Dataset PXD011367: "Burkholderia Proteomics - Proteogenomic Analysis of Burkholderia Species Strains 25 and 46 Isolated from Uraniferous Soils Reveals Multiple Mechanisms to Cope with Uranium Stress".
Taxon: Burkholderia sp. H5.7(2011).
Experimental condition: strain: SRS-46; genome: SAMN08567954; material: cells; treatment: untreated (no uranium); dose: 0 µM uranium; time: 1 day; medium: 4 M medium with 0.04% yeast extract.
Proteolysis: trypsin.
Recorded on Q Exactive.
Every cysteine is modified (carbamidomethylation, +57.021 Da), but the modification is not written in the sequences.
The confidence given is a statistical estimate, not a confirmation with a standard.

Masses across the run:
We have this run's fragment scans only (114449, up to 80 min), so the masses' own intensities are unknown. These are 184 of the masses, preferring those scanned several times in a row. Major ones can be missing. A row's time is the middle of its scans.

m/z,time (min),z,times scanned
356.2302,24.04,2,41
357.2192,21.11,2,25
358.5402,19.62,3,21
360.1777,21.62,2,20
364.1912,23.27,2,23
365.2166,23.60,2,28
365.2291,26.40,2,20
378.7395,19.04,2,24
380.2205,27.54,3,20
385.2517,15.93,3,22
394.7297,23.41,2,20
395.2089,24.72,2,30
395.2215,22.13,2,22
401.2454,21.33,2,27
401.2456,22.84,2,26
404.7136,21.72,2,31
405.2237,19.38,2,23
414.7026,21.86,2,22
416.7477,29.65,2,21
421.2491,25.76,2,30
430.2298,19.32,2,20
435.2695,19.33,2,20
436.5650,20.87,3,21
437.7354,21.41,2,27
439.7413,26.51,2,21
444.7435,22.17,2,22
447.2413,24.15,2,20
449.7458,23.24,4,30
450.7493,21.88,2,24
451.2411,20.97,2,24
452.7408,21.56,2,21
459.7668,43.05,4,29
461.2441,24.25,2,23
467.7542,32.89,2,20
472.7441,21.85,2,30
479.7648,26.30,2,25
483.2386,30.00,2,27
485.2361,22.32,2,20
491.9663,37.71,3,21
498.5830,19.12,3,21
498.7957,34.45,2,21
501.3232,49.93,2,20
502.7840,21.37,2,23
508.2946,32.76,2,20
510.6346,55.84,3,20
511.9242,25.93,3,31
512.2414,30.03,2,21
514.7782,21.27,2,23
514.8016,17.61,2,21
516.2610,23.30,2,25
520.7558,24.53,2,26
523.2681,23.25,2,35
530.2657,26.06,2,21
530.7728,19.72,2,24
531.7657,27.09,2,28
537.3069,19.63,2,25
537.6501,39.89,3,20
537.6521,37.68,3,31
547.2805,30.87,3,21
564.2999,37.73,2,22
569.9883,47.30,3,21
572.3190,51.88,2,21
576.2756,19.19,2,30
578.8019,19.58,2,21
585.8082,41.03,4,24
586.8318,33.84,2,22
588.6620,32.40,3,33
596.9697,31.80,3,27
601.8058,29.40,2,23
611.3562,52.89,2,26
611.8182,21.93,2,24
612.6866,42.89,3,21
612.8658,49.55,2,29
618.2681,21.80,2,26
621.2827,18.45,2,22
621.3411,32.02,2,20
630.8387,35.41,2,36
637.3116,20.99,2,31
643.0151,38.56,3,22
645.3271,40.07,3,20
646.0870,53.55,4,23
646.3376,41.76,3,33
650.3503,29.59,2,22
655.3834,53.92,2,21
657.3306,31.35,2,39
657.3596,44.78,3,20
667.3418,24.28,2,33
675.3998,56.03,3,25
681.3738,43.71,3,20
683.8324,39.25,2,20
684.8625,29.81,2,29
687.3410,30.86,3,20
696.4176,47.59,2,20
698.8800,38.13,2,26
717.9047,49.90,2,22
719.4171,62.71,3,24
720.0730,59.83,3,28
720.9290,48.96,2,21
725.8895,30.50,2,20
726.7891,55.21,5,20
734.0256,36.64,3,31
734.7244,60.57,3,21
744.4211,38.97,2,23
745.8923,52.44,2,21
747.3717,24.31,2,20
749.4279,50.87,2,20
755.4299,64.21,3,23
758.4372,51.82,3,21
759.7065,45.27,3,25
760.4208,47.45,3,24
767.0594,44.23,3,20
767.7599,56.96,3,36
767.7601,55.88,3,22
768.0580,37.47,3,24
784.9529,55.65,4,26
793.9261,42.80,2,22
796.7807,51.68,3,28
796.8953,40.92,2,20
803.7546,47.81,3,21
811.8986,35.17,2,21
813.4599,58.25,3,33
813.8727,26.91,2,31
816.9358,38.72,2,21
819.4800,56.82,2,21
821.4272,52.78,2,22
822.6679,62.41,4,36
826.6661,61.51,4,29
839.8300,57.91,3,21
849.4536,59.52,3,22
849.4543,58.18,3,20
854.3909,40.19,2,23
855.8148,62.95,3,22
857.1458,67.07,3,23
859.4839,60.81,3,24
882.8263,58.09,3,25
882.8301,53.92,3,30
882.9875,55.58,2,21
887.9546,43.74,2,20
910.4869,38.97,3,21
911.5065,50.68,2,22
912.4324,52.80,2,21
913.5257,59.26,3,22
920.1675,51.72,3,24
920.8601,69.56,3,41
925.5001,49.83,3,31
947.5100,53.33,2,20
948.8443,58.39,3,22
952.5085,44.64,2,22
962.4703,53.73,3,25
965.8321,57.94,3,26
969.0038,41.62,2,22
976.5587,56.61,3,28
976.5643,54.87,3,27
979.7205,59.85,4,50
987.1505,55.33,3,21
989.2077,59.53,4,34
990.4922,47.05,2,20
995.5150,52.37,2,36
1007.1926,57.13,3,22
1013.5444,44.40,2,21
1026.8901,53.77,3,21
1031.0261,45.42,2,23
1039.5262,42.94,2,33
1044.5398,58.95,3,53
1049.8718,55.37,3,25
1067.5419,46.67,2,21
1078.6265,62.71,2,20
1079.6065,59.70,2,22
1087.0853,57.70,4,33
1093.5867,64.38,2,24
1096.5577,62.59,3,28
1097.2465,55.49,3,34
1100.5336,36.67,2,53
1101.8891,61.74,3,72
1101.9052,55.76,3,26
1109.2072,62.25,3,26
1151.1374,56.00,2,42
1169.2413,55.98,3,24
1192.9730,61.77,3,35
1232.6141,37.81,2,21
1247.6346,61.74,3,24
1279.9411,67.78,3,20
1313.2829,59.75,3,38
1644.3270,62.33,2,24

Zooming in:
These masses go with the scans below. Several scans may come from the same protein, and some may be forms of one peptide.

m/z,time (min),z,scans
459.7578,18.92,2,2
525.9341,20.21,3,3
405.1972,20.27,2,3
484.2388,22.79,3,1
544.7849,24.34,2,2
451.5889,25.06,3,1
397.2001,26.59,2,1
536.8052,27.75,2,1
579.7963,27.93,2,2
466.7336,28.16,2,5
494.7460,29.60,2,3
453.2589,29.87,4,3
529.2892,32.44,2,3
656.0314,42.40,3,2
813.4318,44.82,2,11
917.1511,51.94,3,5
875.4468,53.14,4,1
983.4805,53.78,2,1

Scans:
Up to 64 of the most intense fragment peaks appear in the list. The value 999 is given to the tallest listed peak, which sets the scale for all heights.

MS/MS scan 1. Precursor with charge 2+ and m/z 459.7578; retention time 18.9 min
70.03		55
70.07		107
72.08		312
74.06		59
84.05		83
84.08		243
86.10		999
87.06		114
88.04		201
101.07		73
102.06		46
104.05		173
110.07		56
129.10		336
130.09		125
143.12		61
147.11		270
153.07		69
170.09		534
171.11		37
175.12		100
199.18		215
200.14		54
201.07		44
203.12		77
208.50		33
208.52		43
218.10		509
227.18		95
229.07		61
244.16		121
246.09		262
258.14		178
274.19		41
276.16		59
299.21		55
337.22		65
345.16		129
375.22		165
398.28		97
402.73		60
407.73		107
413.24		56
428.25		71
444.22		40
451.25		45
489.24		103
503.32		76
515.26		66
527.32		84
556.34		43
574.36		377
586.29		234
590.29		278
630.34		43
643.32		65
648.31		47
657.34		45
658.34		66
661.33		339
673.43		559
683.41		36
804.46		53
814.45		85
Annotated peaks:
- Imm-V, 72.08
- Imm-E-H2O, 84.05
- Imm-K-NH3, 84.08
- a1, 87.06
- Imm-E, 102.06
- Imm-M, 104.05
- y1-H2O, 129.10
- y1-NH3, 130.09
- y1, 147.11
- a2, 218.10
- b2-NH3, 229.07
- b2, 246.09
- y2-H2O, 258.14
- y2, 276.16
- int VAK, 299.21
- y6^2, 337.22
- b3, 345.16
- y3, 375.22
- int VAKV, 398.28
- y7^2, 402.73
- int AKVE, 428.25
- precursor-NH3^2, 451.25
- y4, 503.32
- y5-H2O, 556.34
- y5, 574.36
- y6, 673.43
- y7, 804.46
First choice: NMVAKVEK
Confidence in the match: near certain, 99%
Competing matches: nothing close

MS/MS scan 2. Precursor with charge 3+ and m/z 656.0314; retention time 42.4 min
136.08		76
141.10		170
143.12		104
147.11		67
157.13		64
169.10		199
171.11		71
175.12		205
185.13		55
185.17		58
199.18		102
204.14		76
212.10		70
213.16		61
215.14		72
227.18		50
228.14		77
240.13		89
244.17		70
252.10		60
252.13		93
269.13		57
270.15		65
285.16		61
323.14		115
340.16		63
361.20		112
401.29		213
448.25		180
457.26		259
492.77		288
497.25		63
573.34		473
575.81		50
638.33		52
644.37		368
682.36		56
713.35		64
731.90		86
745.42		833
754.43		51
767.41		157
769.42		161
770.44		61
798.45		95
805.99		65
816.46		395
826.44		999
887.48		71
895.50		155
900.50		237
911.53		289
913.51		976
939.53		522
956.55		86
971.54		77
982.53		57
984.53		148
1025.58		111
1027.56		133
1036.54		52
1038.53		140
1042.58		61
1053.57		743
Annotated peaks:
- int PA-CO, 141.10
- int LG-CO, 143.12
- a2, 157.13
- int PA, 169.10
- int LG, 171.11
- y1, 175.12
- b2, 185.13
- int LI-CO, 199.18
- int NP, 212.10
- int LI, 227.18
- int LN, 228.14
- int PAT-H2O, 252.13
- int PAT, 270.15
- int GLN, 285.16
- y3, 401.29
- y9-H2O^2, 448.25
- y9^2, 457.26
- y5, 573.34
- b11^2, 575.81
- b6-H2O, 638.33
- y6, 644.37
- y7, 745.42
- b7, 769.42
- y8-H2O, 798.45
- y8, 816.46
- b8, 826.44
- b18-H2O^2, 887.48
- y9-H2O, 895.50
- a9, 911.53
- y9, 913.51
- b9, 939.53
- a10, 1025.58
- y10, 1027.56
- b10-NH3, 1036.54
- b10, 1053.57
First choice: AIREADLGLNPATAGDLIR
Confidence in the match: near certain, 99%
Competing matches: nothing close

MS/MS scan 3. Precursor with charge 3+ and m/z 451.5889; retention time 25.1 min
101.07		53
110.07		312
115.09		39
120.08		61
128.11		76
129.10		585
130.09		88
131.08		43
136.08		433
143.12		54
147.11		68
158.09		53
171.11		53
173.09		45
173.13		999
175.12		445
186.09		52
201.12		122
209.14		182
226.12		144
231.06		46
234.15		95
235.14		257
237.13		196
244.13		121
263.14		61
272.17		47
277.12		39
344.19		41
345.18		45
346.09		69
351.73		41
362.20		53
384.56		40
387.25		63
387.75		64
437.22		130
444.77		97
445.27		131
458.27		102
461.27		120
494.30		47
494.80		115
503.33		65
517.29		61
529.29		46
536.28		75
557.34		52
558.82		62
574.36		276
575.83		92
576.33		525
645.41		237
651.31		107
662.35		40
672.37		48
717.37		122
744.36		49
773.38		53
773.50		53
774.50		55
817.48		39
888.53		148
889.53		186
Annotated peaks:
- Imm-Q, 101.07
- Imm-H, 110.07
- y1-H2O, 129.10
- y1-NH3, 130.09
- y1, 147.11
- y3-NH3^2, 173.09
- a2, 209.14
- y2, 234.15
- b2, 237.13
- y3-H2O, 344.19
- y3-NH3, 345.18
- y6^2, 351.73
- y3, 362.20
- b4, 437.22
- y4, 461.27
- b5, 536.28
- y10^2, 558.82
- y5, 574.36
- b6, 651.31
- y7, 817.48
First choice: HVAEVDKLVQSK
Confidence in the match: near certain, 99%
Competing matches: nothing close
Likely interfering peptide: SIYVDKAASLKR/3 at m/z 450.93, with y1 175.12, b2 201.12, y4 503.33, y6 645.41, y7 773.50, y8 888.53

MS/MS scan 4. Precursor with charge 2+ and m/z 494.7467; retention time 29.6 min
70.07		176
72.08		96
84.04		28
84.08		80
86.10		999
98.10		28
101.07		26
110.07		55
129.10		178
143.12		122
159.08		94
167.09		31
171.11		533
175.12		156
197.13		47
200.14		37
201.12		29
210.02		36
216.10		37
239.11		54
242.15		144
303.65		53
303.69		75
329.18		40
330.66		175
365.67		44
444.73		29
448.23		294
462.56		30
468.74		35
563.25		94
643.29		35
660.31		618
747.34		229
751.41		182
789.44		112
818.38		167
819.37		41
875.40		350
Annotated peaks: no assignments
First choice: none found

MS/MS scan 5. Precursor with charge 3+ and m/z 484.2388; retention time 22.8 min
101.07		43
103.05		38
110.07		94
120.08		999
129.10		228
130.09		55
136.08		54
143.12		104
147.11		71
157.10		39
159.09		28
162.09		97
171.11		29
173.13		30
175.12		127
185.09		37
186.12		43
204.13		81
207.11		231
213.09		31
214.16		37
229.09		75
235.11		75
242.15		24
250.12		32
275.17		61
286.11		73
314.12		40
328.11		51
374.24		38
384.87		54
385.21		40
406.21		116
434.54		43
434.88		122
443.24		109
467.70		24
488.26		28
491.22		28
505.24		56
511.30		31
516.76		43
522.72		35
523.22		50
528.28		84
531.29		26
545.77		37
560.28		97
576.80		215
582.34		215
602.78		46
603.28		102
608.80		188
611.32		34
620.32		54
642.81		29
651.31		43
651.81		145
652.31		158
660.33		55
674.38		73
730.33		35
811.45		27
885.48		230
Annotated peaks:
- Imm-Q, 101.07
- Imm-F, 120.08
- int SP-CO, 157.10
- y1, 175.12
- int SP, 185.09
- a2, 207.11
- b2, 235.11
- y10^3, 406.21
- y7^2, 443.24
- y8^2, 516.76
- y9-CH4SO^2, 528.28
- y4, 531.29
- y9^2, 560.28
- y10-CH4SO^2, 576.80
- y10^2, 608.80
- y11-CH4SO^2, 620.32
- y11^2, 652.31
- y5, 660.33
- y7, 885.48
First choice: FSPSM(+15.99)PKEQVER
Confidence in the match: near certain, 99%
Competing matches: nothing close
Likely interfering peptide: FPDDYHGKDVAGK/3 at m/z 483.57, with y1 147.11, y2 204.13, y3 275.17, y4 374.24, y7 674.38, y8 811.45

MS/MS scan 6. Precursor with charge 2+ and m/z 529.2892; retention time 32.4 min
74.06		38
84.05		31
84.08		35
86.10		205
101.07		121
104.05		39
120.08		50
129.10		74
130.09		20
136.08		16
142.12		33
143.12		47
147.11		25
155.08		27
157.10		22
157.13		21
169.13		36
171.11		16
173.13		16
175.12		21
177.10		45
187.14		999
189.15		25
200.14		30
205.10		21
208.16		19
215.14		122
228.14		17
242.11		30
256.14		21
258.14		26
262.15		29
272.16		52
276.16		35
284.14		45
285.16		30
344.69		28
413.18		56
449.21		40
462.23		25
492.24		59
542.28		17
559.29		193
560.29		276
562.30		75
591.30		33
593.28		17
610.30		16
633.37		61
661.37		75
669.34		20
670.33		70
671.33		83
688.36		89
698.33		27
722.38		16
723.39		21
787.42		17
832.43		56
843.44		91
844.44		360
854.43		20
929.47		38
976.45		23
Annotated peaks:
- a1, 74.06
- Imm-E-H2O, 84.05
- Imm-K-NH3, 84.08
- Imm-L/I, 86.10
- Imm-Q, 101.07
- y1-H2O, 129.10
- y1-NH3, 130.09
- int IG-CO, 143.12
- y1, 147.11
- int GV, 157.10
- int IG, 171.11
- a2, 187.14
- int VQ-CO, 200.14
- b2, 215.14
- int VQ, 228.14
- int PW-CO, 256.14
- y2-H2O, 258.14
- b3, 272.16
- y2, 276.16
- int PW, 284.14
- int GVQ, 285.16
- int PWE, 413.18
- y3, 462.23
- y4, 559.29
- y5-H2O, 669.34
- y7, 843.44
First choice: TIGVQPWEK
Confidence in the match: near certain, 99%
Competing matches: nothing close

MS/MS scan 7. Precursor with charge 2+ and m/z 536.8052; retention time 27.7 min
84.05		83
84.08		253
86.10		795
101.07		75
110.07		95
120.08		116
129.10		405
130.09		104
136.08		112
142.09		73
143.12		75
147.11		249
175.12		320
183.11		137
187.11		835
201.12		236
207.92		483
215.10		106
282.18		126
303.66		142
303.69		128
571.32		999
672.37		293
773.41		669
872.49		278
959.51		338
Annotated peaks:
- Imm-L/I, 86.10
- y1, 175.12
- b2-H2O, 183.11
- int SV, 187.11
- b2, 201.12
- b3-H2O, 282.18
- y5, 571.32
- y6, 672.37
- y7, 773.41
- y8, 872.49
- y9, 959.51
First choice: ISVTTPTPTR
Confidence in the match: near certain, 99%
Competing matches: nothing close

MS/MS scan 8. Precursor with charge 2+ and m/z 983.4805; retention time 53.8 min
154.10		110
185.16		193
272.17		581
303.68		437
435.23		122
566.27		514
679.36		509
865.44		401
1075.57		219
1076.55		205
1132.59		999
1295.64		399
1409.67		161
Annotated peaks:
- a2, 185.16
- y2, 272.17
- y3, 435.23
- y4, 566.27
- y5, 679.36
- y6, 865.44
- y8, 1075.57
- y9, 1132.59
- y10, 1295.64
- y11, 1409.67
First choice: VLDNDNYGPLWIMYPR
Confidence in the match: near certain, 99%
Competing matches: nothing close

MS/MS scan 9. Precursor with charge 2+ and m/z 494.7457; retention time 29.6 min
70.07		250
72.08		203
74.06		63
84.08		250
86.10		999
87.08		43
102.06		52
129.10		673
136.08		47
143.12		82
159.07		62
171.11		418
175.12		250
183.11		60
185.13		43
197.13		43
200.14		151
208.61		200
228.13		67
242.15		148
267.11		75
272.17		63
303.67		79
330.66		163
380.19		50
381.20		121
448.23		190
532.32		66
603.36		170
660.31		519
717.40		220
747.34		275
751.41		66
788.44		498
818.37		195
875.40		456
Annotated peaks:
- Imm-L/I, 86.10
- Imm-E, 102.06
- a2, 143.12
- b2, 171.11
- y1, 175.12
- b3, 242.15
- y6, 747.34
- y7, 818.37
- y8, 875.40
First choice: LGADERDGR
Confidence in the match: long shot, 35%
Competing matches: nothing close

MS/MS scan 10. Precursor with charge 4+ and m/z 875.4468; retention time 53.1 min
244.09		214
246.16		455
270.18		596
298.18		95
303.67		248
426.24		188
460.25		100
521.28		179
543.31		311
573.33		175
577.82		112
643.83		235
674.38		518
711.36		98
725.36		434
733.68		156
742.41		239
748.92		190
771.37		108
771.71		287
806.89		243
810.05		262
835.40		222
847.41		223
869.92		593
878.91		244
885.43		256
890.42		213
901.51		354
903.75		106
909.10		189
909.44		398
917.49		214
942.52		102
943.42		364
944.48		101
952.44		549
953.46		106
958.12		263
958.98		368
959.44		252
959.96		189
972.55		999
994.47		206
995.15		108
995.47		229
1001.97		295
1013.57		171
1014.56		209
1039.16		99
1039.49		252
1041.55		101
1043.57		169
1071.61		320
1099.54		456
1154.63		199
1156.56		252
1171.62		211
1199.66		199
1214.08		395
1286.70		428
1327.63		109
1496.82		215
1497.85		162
Annotated peaks:
- y2, 246.16
- int PIS, 298.18
- int PISQ, 426.24
- y4, 460.25
- y5, 573.33
- b12^2, 643.83
- y6, 674.38
- b13^2, 725.36
- y14^2, 748.92
- b14^2, 806.89
- b22^3, 810.05
- b15^2, 835.40
- b16-H2O^2, 869.92
- b16^2, 878.91
- y8, 901.51
- b17-H2O^2, 943.42
- b9, 944.48
- b17^2, 952.44
- y9, 972.55
- b18^2, 1001.97
- y10, 1071.61
- b11, 1171.62
- y11, 1199.66
- y12, 1286.70
- y14, 1496.82
First choice: AHTGLLDHVQVDYYGSM(+15.99)VPISQVANLTLVDAR
Confidence in the match: near certain, 99%
Competing matches: nothing close

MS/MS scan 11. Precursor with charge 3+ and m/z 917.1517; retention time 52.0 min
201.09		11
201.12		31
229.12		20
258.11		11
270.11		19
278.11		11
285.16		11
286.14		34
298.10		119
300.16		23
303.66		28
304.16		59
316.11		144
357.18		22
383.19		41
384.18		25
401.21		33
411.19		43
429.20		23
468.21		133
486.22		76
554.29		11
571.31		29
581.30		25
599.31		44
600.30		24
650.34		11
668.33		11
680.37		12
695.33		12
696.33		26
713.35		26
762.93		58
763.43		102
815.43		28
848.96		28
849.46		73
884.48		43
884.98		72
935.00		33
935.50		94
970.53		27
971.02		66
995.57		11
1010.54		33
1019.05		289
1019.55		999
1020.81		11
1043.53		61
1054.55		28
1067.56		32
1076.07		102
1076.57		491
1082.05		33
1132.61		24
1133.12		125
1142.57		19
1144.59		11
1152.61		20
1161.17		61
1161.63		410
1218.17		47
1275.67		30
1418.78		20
Annotated peaks:
- b2, 201.09
- int GLN, 285.16
- int DLG, 286.14
- b3-H2O, 298.10
- int ADL, 300.16
- y2, 304.16
- b3, 316.11
- int ADLG, 357.18
- a4, 401.21
- b4-H2O, 411.19
- b4, 429.20
- b5-H2O, 468.21
- b5, 486.22
- a6, 571.31
- b6-H2O, 581.30
- b6, 599.31
- b7-H2O, 695.33
- b7-NH3, 696.33
- b7, 713.35
- y13^2, 762.93
- y13^2+i, 763.43
- y7, 815.43
- y15^2, 848.96
- y16^2, 884.48
- y16^2+i, 884.98
- y17^2, 935.00
- y18^2, 970.53
- y19-NH3^2, 1010.54
- y19^2, 1019.05
- y9, 1043.53
- y20-NH3^2, 1067.56
- y20^2, 1076.07
- y21^2, 1132.61
- y10, 1142.57
- y22-NH3^2, 1152.61
First choice: EADLGLNPATAGDLIRVPMPALTEER
Confidence in the match: near certain, 99%
Competing matches: nothing close

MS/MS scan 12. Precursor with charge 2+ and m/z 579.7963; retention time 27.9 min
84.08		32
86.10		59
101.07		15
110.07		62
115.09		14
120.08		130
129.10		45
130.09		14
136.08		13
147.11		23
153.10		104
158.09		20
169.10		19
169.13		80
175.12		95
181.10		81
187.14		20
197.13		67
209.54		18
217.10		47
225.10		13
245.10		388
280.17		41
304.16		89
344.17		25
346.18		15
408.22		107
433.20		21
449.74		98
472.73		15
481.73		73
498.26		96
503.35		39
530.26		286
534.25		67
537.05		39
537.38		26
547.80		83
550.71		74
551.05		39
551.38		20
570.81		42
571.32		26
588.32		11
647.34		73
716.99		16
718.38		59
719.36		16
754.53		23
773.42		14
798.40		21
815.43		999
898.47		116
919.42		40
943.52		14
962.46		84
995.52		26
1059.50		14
Annotated peaks:
- Imm-L/I, 86.10
- y1-NH3, 158.09
- int PA, 169.10
- a2, 169.13
- y1, 175.12
- b2, 197.13
- int PM(+15.99)-CO, 217.10
- int PM(+15.99), 245.10
- b3-CH4SO, 280.17
- y2, 304.16
- b3, 344.17
- y7^2, 408.22
- y3, 433.20
- y8-CH4SO^2, 449.74
- y8-H2O^2, 472.73
- y8^2, 481.73
- y9-CH4SO^2, 498.26
- y9^2, 530.26
- y4, 534.25
- precursor-CH4SO^2, 547.80
- y5, 647.34
- y6, 718.38
- y7-NH3, 798.40
- y7, 815.43
- y8-CH4SO, 898.47
- y8, 962.46
- y9-CH4SO, 995.52
First choice: VPM(+15.99)PALTEER
Confidence in the match: near certain, 99%
Competing matches: nothing close

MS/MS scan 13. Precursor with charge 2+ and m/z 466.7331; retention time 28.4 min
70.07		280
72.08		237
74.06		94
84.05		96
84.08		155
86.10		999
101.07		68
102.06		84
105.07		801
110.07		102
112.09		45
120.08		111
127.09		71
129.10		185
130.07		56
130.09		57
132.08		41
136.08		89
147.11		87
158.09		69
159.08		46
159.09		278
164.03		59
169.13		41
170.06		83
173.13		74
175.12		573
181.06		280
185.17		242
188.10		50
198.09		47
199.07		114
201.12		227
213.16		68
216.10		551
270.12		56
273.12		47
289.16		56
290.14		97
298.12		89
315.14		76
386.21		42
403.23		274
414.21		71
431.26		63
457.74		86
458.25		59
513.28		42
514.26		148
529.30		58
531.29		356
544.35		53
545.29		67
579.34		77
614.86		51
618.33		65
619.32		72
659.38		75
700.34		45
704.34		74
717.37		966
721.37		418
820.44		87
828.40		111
Annotated peaks:
- Imm-Q-NH3, 84.05
- Imm-L/I, 86.10
- Imm-Q, 101.07
- Imm-R-NH3, 112.09
- y1-NH3, 158.09
- Imm-W, 159.09
- y1, 175.12
- a2, 188.10
- b2-H2O, 198.09
- b2-NH3, 199.07
- b2, 216.10
- y2-NH3, 273.12
- y2, 290.14
- int QW, 315.14
- y3-NH3, 386.21
- y3, 403.23
- y6-H2O^2, 414.21
- y4-H2O, 513.28
- y4-NH3, 514.26
- y4, 531.29
- y5-NH3, 700.34
- y5, 717.37
- y6-NH3, 828.40
First choice: SQWQLDR
Confidence in the match: near certain, 99%
Competing matches: nothing close

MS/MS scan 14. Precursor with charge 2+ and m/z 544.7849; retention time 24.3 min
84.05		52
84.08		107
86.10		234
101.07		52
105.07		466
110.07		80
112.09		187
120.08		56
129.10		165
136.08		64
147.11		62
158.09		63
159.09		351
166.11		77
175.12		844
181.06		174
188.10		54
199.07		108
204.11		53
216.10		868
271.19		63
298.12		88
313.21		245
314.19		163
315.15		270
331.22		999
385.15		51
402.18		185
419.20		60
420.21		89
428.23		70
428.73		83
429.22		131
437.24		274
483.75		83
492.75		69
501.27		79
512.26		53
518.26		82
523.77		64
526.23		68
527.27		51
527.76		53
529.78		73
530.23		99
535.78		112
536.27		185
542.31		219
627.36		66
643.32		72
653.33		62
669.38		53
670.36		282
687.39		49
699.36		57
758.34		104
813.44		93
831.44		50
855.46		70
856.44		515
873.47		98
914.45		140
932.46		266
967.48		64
Against scan 13, the neutral mass is about 156.10 Da heavier. Recurring here: scan 13's b2 and y1. Moved by the same mass: scan 13's y4 to 687.39 (y5 here), y5 to 873.47 (y6 here).
Annotated peaks:
- Imm-Q-NH3, 84.05
- Imm-L/I, 86.10
- Imm-Q, 101.07
- Imm-R-NH3, 112.09
- y1-NH3, 158.09
- Imm-W, 159.09
- y1, 175.12
- a2, 188.10
- b2-NH3, 199.07
- b2, 216.10
- y2-H2O, 313.21
- y2-NH3, 314.19
- int QW, 315.15
- y2, 331.22
- b3-NH3, 385.15
- b3, 402.18
- y3-H2O, 428.23
- y6-NH3^2, 428.73
- y3-NH3, 429.22
- y6^2, 437.24
- y7-NH3^2, 492.75
- y7^2, 501.27
- b4, 530.23
- precursor-H2O^2, 535.78
- precursor-NH3^2, 536.27
- y4-NH3, 542.31
- b5, 643.32
- y5-H2O, 669.38
- y5-NH3, 670.36
- y5, 687.39
- b6, 758.34
- y6-H2O, 855.46
- y6-NH3, 856.44
- y6, 873.47
- b7, 914.45
First choice: SQWQLDRR
Confidence in the match: near certain, 99%
Competing matches: nothing close

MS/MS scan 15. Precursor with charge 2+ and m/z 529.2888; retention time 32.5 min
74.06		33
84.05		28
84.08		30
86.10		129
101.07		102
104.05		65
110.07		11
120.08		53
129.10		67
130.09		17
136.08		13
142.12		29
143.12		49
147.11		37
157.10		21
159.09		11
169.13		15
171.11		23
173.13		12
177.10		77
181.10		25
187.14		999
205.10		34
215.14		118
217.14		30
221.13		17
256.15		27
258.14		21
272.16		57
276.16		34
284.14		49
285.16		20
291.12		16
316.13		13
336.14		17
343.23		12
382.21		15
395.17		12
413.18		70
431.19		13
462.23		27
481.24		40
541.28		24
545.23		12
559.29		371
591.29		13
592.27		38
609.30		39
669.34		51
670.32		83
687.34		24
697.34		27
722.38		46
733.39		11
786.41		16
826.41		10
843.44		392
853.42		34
The same precursor as scan 6 and at about the same time. Shared peaks include scan 6's b2, b3, y1, y2, y3, y4 and y7.
Annotated peaks:
- a1, 74.06
- Imm-E-H2O, 84.05
- Imm-K-NH3, 84.08
- Imm-L/I, 86.10
- Imm-Q, 101.07
- y1-H2O, 129.10
- y1-NH3, 130.09
- int IG-CO, 143.12
- y1, 147.11
- int GV, 157.10
- Imm-W, 159.09
- int IG, 171.11
- a2, 187.14
- b2, 215.14
- int PW-CO, 256.15
- y2-H2O, 258.14
- b3, 272.16
- y2, 276.16
- int PW, 284.14
- int GVQ, 285.16
- int WE, 316.13
- int GVQP, 382.21
- int PWE-H2O, 395.17
- int PWE, 413.18
- y3, 462.23
- y4-H2O, 541.28
- y4, 559.29
- y5-H2O, 669.34
- y5-NH3, 670.32
- y5, 687.34
- y6, 786.41
- y7-NH3, 826.41
- y7, 843.44
First choice: TIGVQPWEK
Confidence in the match: near certain, 99%
Competing matches: nothing close

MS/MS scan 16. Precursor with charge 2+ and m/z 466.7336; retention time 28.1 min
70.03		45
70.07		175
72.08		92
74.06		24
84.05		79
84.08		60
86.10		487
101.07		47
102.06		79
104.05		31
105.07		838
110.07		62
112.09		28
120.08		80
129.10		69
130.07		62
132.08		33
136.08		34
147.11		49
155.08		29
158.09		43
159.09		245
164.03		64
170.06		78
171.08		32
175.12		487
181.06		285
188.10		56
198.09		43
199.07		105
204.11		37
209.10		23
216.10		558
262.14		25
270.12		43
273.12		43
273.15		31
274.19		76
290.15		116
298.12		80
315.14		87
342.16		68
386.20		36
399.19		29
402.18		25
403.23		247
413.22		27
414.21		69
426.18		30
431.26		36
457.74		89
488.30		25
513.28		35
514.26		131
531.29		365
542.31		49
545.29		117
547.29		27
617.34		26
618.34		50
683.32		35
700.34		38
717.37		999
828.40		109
Same precursor as scan 13 and at about the same time. The peaks in common include scan 13's b2, y1, y2, y3, y4 and y5.
Annotated peaks:
- Imm-Q-NH3, 84.05
- Imm-L/I, 86.10
- Imm-Q, 101.07
- Imm-R-NH3, 112.09
- y1-NH3, 158.09
- Imm-W, 159.09
- y1, 175.12
- a2, 188.10
- b2-H2O, 198.09
- b2-NH3, 199.07
- b2, 216.10
- y2-NH3, 273.12
- y2, 290.15
- int QW, 315.14
- y3-NH3, 386.20
- b3, 402.18
- y3, 403.23
- y6-H2O^2, 414.21
- y4-H2O, 513.28
- y4-NH3, 514.26
- y4, 531.29
- y5-NH3, 700.34
- y5, 717.37
- y6-NH3, 828.40
First choice: SQWQLDR
Confidence in the match: near certain, 99%
Competing matches: nothing close

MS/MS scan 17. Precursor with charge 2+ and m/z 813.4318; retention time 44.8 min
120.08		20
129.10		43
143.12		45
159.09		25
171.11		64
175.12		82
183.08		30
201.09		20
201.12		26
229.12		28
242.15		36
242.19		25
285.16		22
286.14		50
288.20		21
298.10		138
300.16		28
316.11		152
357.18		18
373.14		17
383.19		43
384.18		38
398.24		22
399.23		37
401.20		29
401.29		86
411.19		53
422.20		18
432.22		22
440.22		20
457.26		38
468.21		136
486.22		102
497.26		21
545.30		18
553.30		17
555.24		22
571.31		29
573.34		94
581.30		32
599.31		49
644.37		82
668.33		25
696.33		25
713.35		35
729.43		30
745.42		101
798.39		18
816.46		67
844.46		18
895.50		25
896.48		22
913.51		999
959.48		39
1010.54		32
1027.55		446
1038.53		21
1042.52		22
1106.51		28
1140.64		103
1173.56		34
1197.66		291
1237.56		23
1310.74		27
Relative to scan 2, this peptide measures about 340.22 Da lighter. Recurring here: that scan's y3, y5, y6, y7, y8, y9, y9^2 and y10. Moved by the same mass: scan 2's b8 to 486.22 (b5 here), b9 to 599.31 (b6 here), b10 to 713.35 (b7 here).
Annotated peaks:
- y1, 175.12
- b2-H2O, 183.08
- b2, 201.09
- int DL-CO, 201.12
- int DL, 229.12
- int GLN, 285.16
- int DLG, 286.14
- y2, 288.20
- b3-H2O, 298.10
- int ADL, 300.16
- b3, 316.11
- int ADLG, 357.18
- int LGLN, 398.24
- int DLGL, 399.23
- y3, 401.29
- b4-H2O, 411.19
- y9^2, 457.26
- b5-H2O, 468.21
- b5, 486.22
- a6, 571.31
- y5, 573.34
- b6-H2O, 581.30
- b6, 599.31
- y6, 644.37
- b7-NH3, 696.33
- b7, 713.35
- y7, 745.42
- y8, 816.46
- y9-H2O, 895.50
- y9-NH3, 896.48
- y9, 913.51
- y10-NH3, 1010.54
- y10, 1027.55
- y11, 1140.64
- y12, 1197.66
- y13, 1310.74
First choice: EADLGLNPATAGDLIR
Confidence in the match: near certain, 99%
Competing matches: nothing close
Likely interfering peptide: AVAFMM(+15.99)DDALLAGER/2 at m/z 813.39, with b2 171.11, b3 242.15, y4 432.22, y5 545.30, y7 729.43, y8 844.46, y9 959.48, y10 1106.51, y11 1237.56

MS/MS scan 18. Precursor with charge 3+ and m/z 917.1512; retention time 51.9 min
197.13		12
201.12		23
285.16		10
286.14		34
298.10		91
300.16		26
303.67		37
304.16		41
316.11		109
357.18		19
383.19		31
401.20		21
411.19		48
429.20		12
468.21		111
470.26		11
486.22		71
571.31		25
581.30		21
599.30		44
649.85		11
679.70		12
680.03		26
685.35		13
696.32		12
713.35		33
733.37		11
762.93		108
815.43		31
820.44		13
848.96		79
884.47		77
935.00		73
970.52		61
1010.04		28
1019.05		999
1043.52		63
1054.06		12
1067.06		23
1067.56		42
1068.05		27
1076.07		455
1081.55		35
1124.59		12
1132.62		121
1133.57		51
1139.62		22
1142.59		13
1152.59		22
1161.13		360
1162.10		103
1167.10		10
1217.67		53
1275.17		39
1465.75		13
The same precursor as scan 11 and at about the same time. Shared peaks include scan 11's y13^2, y15^2, y16^2, y17^2, y18^2, y19^2, y20^2 and y21^2.
Annotated peaks:
- int VP, 197.13
- int GLN, 285.16
- int DLG, 286.14
- b3-H2O, 298.10
- int ADL, 300.16
- y2, 304.16
- b3, 316.11
- int ADLG, 357.18
- a4, 401.20
- b4-H2O, 411.19
- b4, 429.20
- b5-H2O, 468.21
- b5, 486.22
- a6, 571.31
- b6-H2O, 581.30
- b6, 599.30
- y11^2, 649.85
- a7, 685.35
- b7-NH3, 696.32
- b7, 713.35
- y13^2, 762.93
- y7, 815.43
- y14^2, 820.44
- y15^2, 848.96
- y16^2, 884.47
- y17^2, 935.00
- y18^2, 970.52
- y19-H2O^2, 1010.04
- y19^2, 1019.05
- y9, 1043.52
- y20-H2O^2, 1067.06
- y20-NH3^2, 1067.56
- y20^2, 1076.07
- y10-H2O, 1124.59
- y21^2, 1132.62
- y10, 1142.59
- y22^2, 1161.13
- y23^2, 1217.67
- y24^2, 1275.17
First choice: EADLGLNPATAGDLIRVPMPALTEER
Confidence in the match: near certain, 99%
Competing matches: nothing close

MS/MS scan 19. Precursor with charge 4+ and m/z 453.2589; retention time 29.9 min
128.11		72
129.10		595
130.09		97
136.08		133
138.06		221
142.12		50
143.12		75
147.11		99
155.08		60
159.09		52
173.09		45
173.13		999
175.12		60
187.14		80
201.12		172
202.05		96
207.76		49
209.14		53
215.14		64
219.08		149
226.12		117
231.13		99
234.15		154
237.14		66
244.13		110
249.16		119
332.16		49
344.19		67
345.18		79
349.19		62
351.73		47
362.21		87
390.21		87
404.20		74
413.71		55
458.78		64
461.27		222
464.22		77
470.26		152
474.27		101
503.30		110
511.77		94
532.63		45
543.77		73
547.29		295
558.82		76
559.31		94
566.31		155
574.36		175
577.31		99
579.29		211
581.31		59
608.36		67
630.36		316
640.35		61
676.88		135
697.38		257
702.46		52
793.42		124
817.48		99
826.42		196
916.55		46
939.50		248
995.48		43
Relative to scan 3, the neutral mass is about 457.26 Da heavier. Recurring here: that scan's y1, y2, y3, y4, y5, y6^2, y7 and y10^2.
Annotated peaks:
- y1-H2O, 129.10
- y1-NH3, 130.09
- y1, 147.11
- y3-NH3^2, 173.09
- a2, 187.14
- b2, 215.14
- y2, 234.15
- y3-H2O, 344.19
- y3-NH3, 345.18
- y6^2, 351.73
- y3, 362.21
- y8^2, 458.78
- y4, 461.27
- y14^3, 532.63
- y10^2, 558.82
- y10^2+i, 559.31
- y15^3, 566.31
- y5, 574.36
- b5-H2O, 577.31
- y11^2, 608.36
- y12^2, 676.88
- y6, 702.46
- y7, 817.48
- y8, 916.55
First choice: LTDKHVAEVDKLVQSK
Confidence in the match: near certain, 99%
Competing matches: nothing close
Likely interfering peptide: SIAM(+15.99)LEGHLNTR/3 at m/z 453.24, with y1 175.12, b2 201.12, y3 390.21, y4 503.30, y5 640.35, y6 697.38, y7 826.42, y8 939.50

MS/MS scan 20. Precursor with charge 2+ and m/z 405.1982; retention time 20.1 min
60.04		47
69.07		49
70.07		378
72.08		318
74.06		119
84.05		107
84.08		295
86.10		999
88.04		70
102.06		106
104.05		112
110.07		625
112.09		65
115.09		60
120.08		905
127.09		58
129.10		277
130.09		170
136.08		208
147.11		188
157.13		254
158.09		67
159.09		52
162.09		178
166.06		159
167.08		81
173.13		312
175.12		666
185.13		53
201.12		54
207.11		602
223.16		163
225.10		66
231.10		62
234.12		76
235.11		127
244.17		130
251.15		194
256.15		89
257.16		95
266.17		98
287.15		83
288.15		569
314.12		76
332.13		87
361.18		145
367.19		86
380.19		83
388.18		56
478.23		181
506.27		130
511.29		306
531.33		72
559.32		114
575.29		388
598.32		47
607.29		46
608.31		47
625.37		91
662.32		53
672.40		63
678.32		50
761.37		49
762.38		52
Compared with scan 5, the neutral mass is about 641.31 Da lighter. Recurring here: that scan's b2. Shifted by that mass, divided by the ion's charge: that scan's y7 to 244.17 (y2 here), y10^2 to 288.15 (y5^2 here).
Annotated peaks:
- Imm-S, 60.04
- Imm-P, 70.07
- Imm-K-NH3, 84.08
- Imm-M, 104.05
- Imm-F, 120.08
- y1-H2O, 129.10
- y1-NH3, 130.09
- y1, 147.11
- a2, 207.11
- b2, 235.11
- y2, 244.17
- y5-CH4SO^2, 256.15
- y5^2, 288.15
- int PSM(+15.99)-H2O, 314.12
- int PSM(+15.99), 332.13
- y4, 478.23
- y5-CH4SO, 511.29
- y5, 575.29
- y6-CH4SO, 598.32
- y6, 662.32
First choice: FSPSM(+15.99)PK
Confidence in the match: near certain, 98%
Competing matches: nothing close

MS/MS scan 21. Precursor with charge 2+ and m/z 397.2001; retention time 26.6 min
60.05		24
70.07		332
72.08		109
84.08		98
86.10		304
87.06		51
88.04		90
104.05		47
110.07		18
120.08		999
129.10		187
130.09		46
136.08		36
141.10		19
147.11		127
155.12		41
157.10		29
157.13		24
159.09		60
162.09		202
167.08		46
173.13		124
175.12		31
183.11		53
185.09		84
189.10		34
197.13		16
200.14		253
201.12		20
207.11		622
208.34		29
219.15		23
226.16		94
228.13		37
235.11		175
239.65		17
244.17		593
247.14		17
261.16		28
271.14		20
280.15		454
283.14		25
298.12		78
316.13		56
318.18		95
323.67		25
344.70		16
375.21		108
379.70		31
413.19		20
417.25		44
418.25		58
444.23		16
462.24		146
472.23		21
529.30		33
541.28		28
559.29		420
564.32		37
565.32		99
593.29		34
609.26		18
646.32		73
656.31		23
Relative to scan 20, the neutral mass is about 16.00 Da lighter. Shared peaks include scan 20's b2, y1 and y2. Shifted by that mass, divided by the ion's charge: scan 20's y4 to 462.24, y5 to 559.29, y5^2 to 280.15, y6 to 646.32.
Annotated peaks:
- Imm-S, 60.05
- Imm-P, 70.07
- Imm-K-NH3, 84.08
- Imm-M, 104.05
- Imm-F, 120.08
- y1-H2O, 129.10
- y1-NH3, 130.09
- y1, 147.11
- int SP-CO, 157.10
- int SP-H2O, 167.08
- int SP, 185.09
- a2, 207.11
- y2-H2O, 226.16
- b2, 235.11
- y2, 244.17
- y5-H2O^2, 271.14
- y5^2, 280.15
- int PSM-H2O, 298.12
- int PSM, 316.13
- y6^2, 323.67
- y3, 375.21
- int PSMP, 413.19
- y4-H2O, 444.23
- y4, 462.24
- y5-H2O, 541.28
- y5, 559.29
- y6, 646.32
First choice: FSPSMPK
Confidence in the match: near certain, 99%
Competing matches: nothing close

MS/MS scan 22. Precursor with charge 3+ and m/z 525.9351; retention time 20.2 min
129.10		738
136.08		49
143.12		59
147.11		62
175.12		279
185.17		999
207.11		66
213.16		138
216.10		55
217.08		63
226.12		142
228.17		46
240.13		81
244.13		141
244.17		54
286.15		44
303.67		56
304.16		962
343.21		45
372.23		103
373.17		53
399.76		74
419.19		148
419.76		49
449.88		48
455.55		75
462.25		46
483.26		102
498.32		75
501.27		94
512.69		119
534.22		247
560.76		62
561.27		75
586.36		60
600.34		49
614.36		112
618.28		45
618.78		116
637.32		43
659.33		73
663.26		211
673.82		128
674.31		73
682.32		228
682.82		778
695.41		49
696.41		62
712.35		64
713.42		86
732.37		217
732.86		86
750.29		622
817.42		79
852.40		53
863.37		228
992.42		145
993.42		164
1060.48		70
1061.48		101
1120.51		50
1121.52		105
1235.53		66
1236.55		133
Annotated peaks:
- y1, 175.12
- a2, 185.17
- b2, 213.16
- int SE, 217.08
- int VK, 228.17
- int KD, 244.13
- y2-H2O, 286.15
- y2, 304.16
- int KDK, 372.23
- int DKE, 373.17
- y3, 419.19
- int KDKE, 501.27
- y4, 534.22
- y9^2, 560.76
- y9^2+i, 561.27
- y10^2, 618.28
- y5, 663.26
- y11^2, 682.32
- b6-H2O, 695.41
- b6, 713.42
- y6, 750.29
- y7, 863.37
- y8, 992.42
- y8+i, 993.42
- y9, 1120.51
First choice: LVKDKEISEDDER
Confidence in the match: near certain, 99%
Competing matches: nothing close

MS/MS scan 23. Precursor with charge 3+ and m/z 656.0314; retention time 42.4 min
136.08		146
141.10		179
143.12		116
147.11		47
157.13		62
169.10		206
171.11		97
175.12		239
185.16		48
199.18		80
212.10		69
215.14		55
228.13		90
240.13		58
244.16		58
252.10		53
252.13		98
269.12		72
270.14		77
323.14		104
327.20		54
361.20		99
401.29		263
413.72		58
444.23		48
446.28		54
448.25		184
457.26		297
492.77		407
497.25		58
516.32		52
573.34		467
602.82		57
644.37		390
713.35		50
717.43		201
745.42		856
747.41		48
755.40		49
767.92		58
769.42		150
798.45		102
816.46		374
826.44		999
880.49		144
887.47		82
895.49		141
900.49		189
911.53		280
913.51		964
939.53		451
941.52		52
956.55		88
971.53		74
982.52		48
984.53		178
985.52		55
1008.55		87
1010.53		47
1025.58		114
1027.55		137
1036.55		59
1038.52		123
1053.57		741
Same precursor as scan 2 and at about the same time. Recurring here: that scan's y3, y5, y6, y7, y8, y9, y9^2 and y10.
Annotated peaks:
- int PA-CO, 141.10
- int LG-CO, 143.12
- a2, 157.13
- int PA, 169.10
- int LG, 171.11
- y1, 175.12
- int NP, 212.10
- int LN, 228.13
- int PAT-H2O, 252.13
- int PAT, 270.14
- y3, 401.29
- b8^2, 413.72
- y9-H2O^2, 448.25
- y9^2, 457.26
- y4, 516.32
- y5, 573.34
- b12-NH3^2, 602.82
- y6, 644.37
- y7, 745.42
- b7, 769.42
- y8-H2O, 798.45
- y8, 816.46
- b8, 826.44
- y9-H2O, 895.49
- a9, 911.53
- y9, 913.51
- b9, 939.53
- y10-NH3, 1010.53
- a10, 1025.58
- y10, 1027.55
- b10-NH3, 1036.55
- b10, 1053.57
First choice: AIREADLGLNPATAGDLIR
Confidence in the match: near certain, 99%
Competing matches: nothing close

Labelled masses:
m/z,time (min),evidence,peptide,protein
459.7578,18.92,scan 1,NMVAKVEK,frr
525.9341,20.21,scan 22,LVKDKEISEDDER,frr
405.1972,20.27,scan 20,FSPSM(+15.99)PK,glpK
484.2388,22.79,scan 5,FSPSM(+15.99)PKEQVER,glpK
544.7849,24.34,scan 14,SQWQLDRR,glpK
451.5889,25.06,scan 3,HVAEVDKLVQSK,frr
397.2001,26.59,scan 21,FSPSMPK,glpK
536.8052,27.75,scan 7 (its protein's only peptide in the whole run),ISVTTPTPTR,Disulfide bond formation protein DsbC (A0AB73FTG6) (rests on one peptide)
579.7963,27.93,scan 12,VPM(+15.99)PALTEER,frr
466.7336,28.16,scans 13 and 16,SQWQLDR,glpK
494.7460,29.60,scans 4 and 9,LGADERDGR (only a guess),"Non-ribosomal peptide synthetase (A0A1R1JHA8), if the peptide is right"
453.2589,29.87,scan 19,LTDKHVAEVDKLVQSK,frr
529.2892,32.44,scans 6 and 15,TIGVQPWEK,frr
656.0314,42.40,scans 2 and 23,AIREADLGLNPATAGDLIR,frr
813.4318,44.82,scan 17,EADLGLNPATAGDLIR,frr
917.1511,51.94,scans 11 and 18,EADLGLNPATAGDLIRVPMPALTEER,frr
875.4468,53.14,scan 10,AHTGLLDHVQVDYYGSM(+15.99)VPISQVANLTLVDAR,frr
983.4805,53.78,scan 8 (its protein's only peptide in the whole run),VLDNDNYGPLWIMYPR,Oxidoreductase (A0A105ZRC4) (rests on one peptide)

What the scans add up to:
- Scans 1, 2, 3, 6, 10, 11, 12, 15, 17, 18, 19, 22 and 23: 10 peptides of Ribosome-recycling factor (frr, A0AAW3N901, Burkholderia ubonensis). These scans cover residues 33-110, 143-155 and 164-179 of its 186 residues.
- Scans 5, 13, 14, 16, 20 and 21: 4 peptides of Glycerol kinase (glpK, A0ABD6Q9M5, Burkholderia ubonensis). These scans cover residues 461-480 of its 500 residues.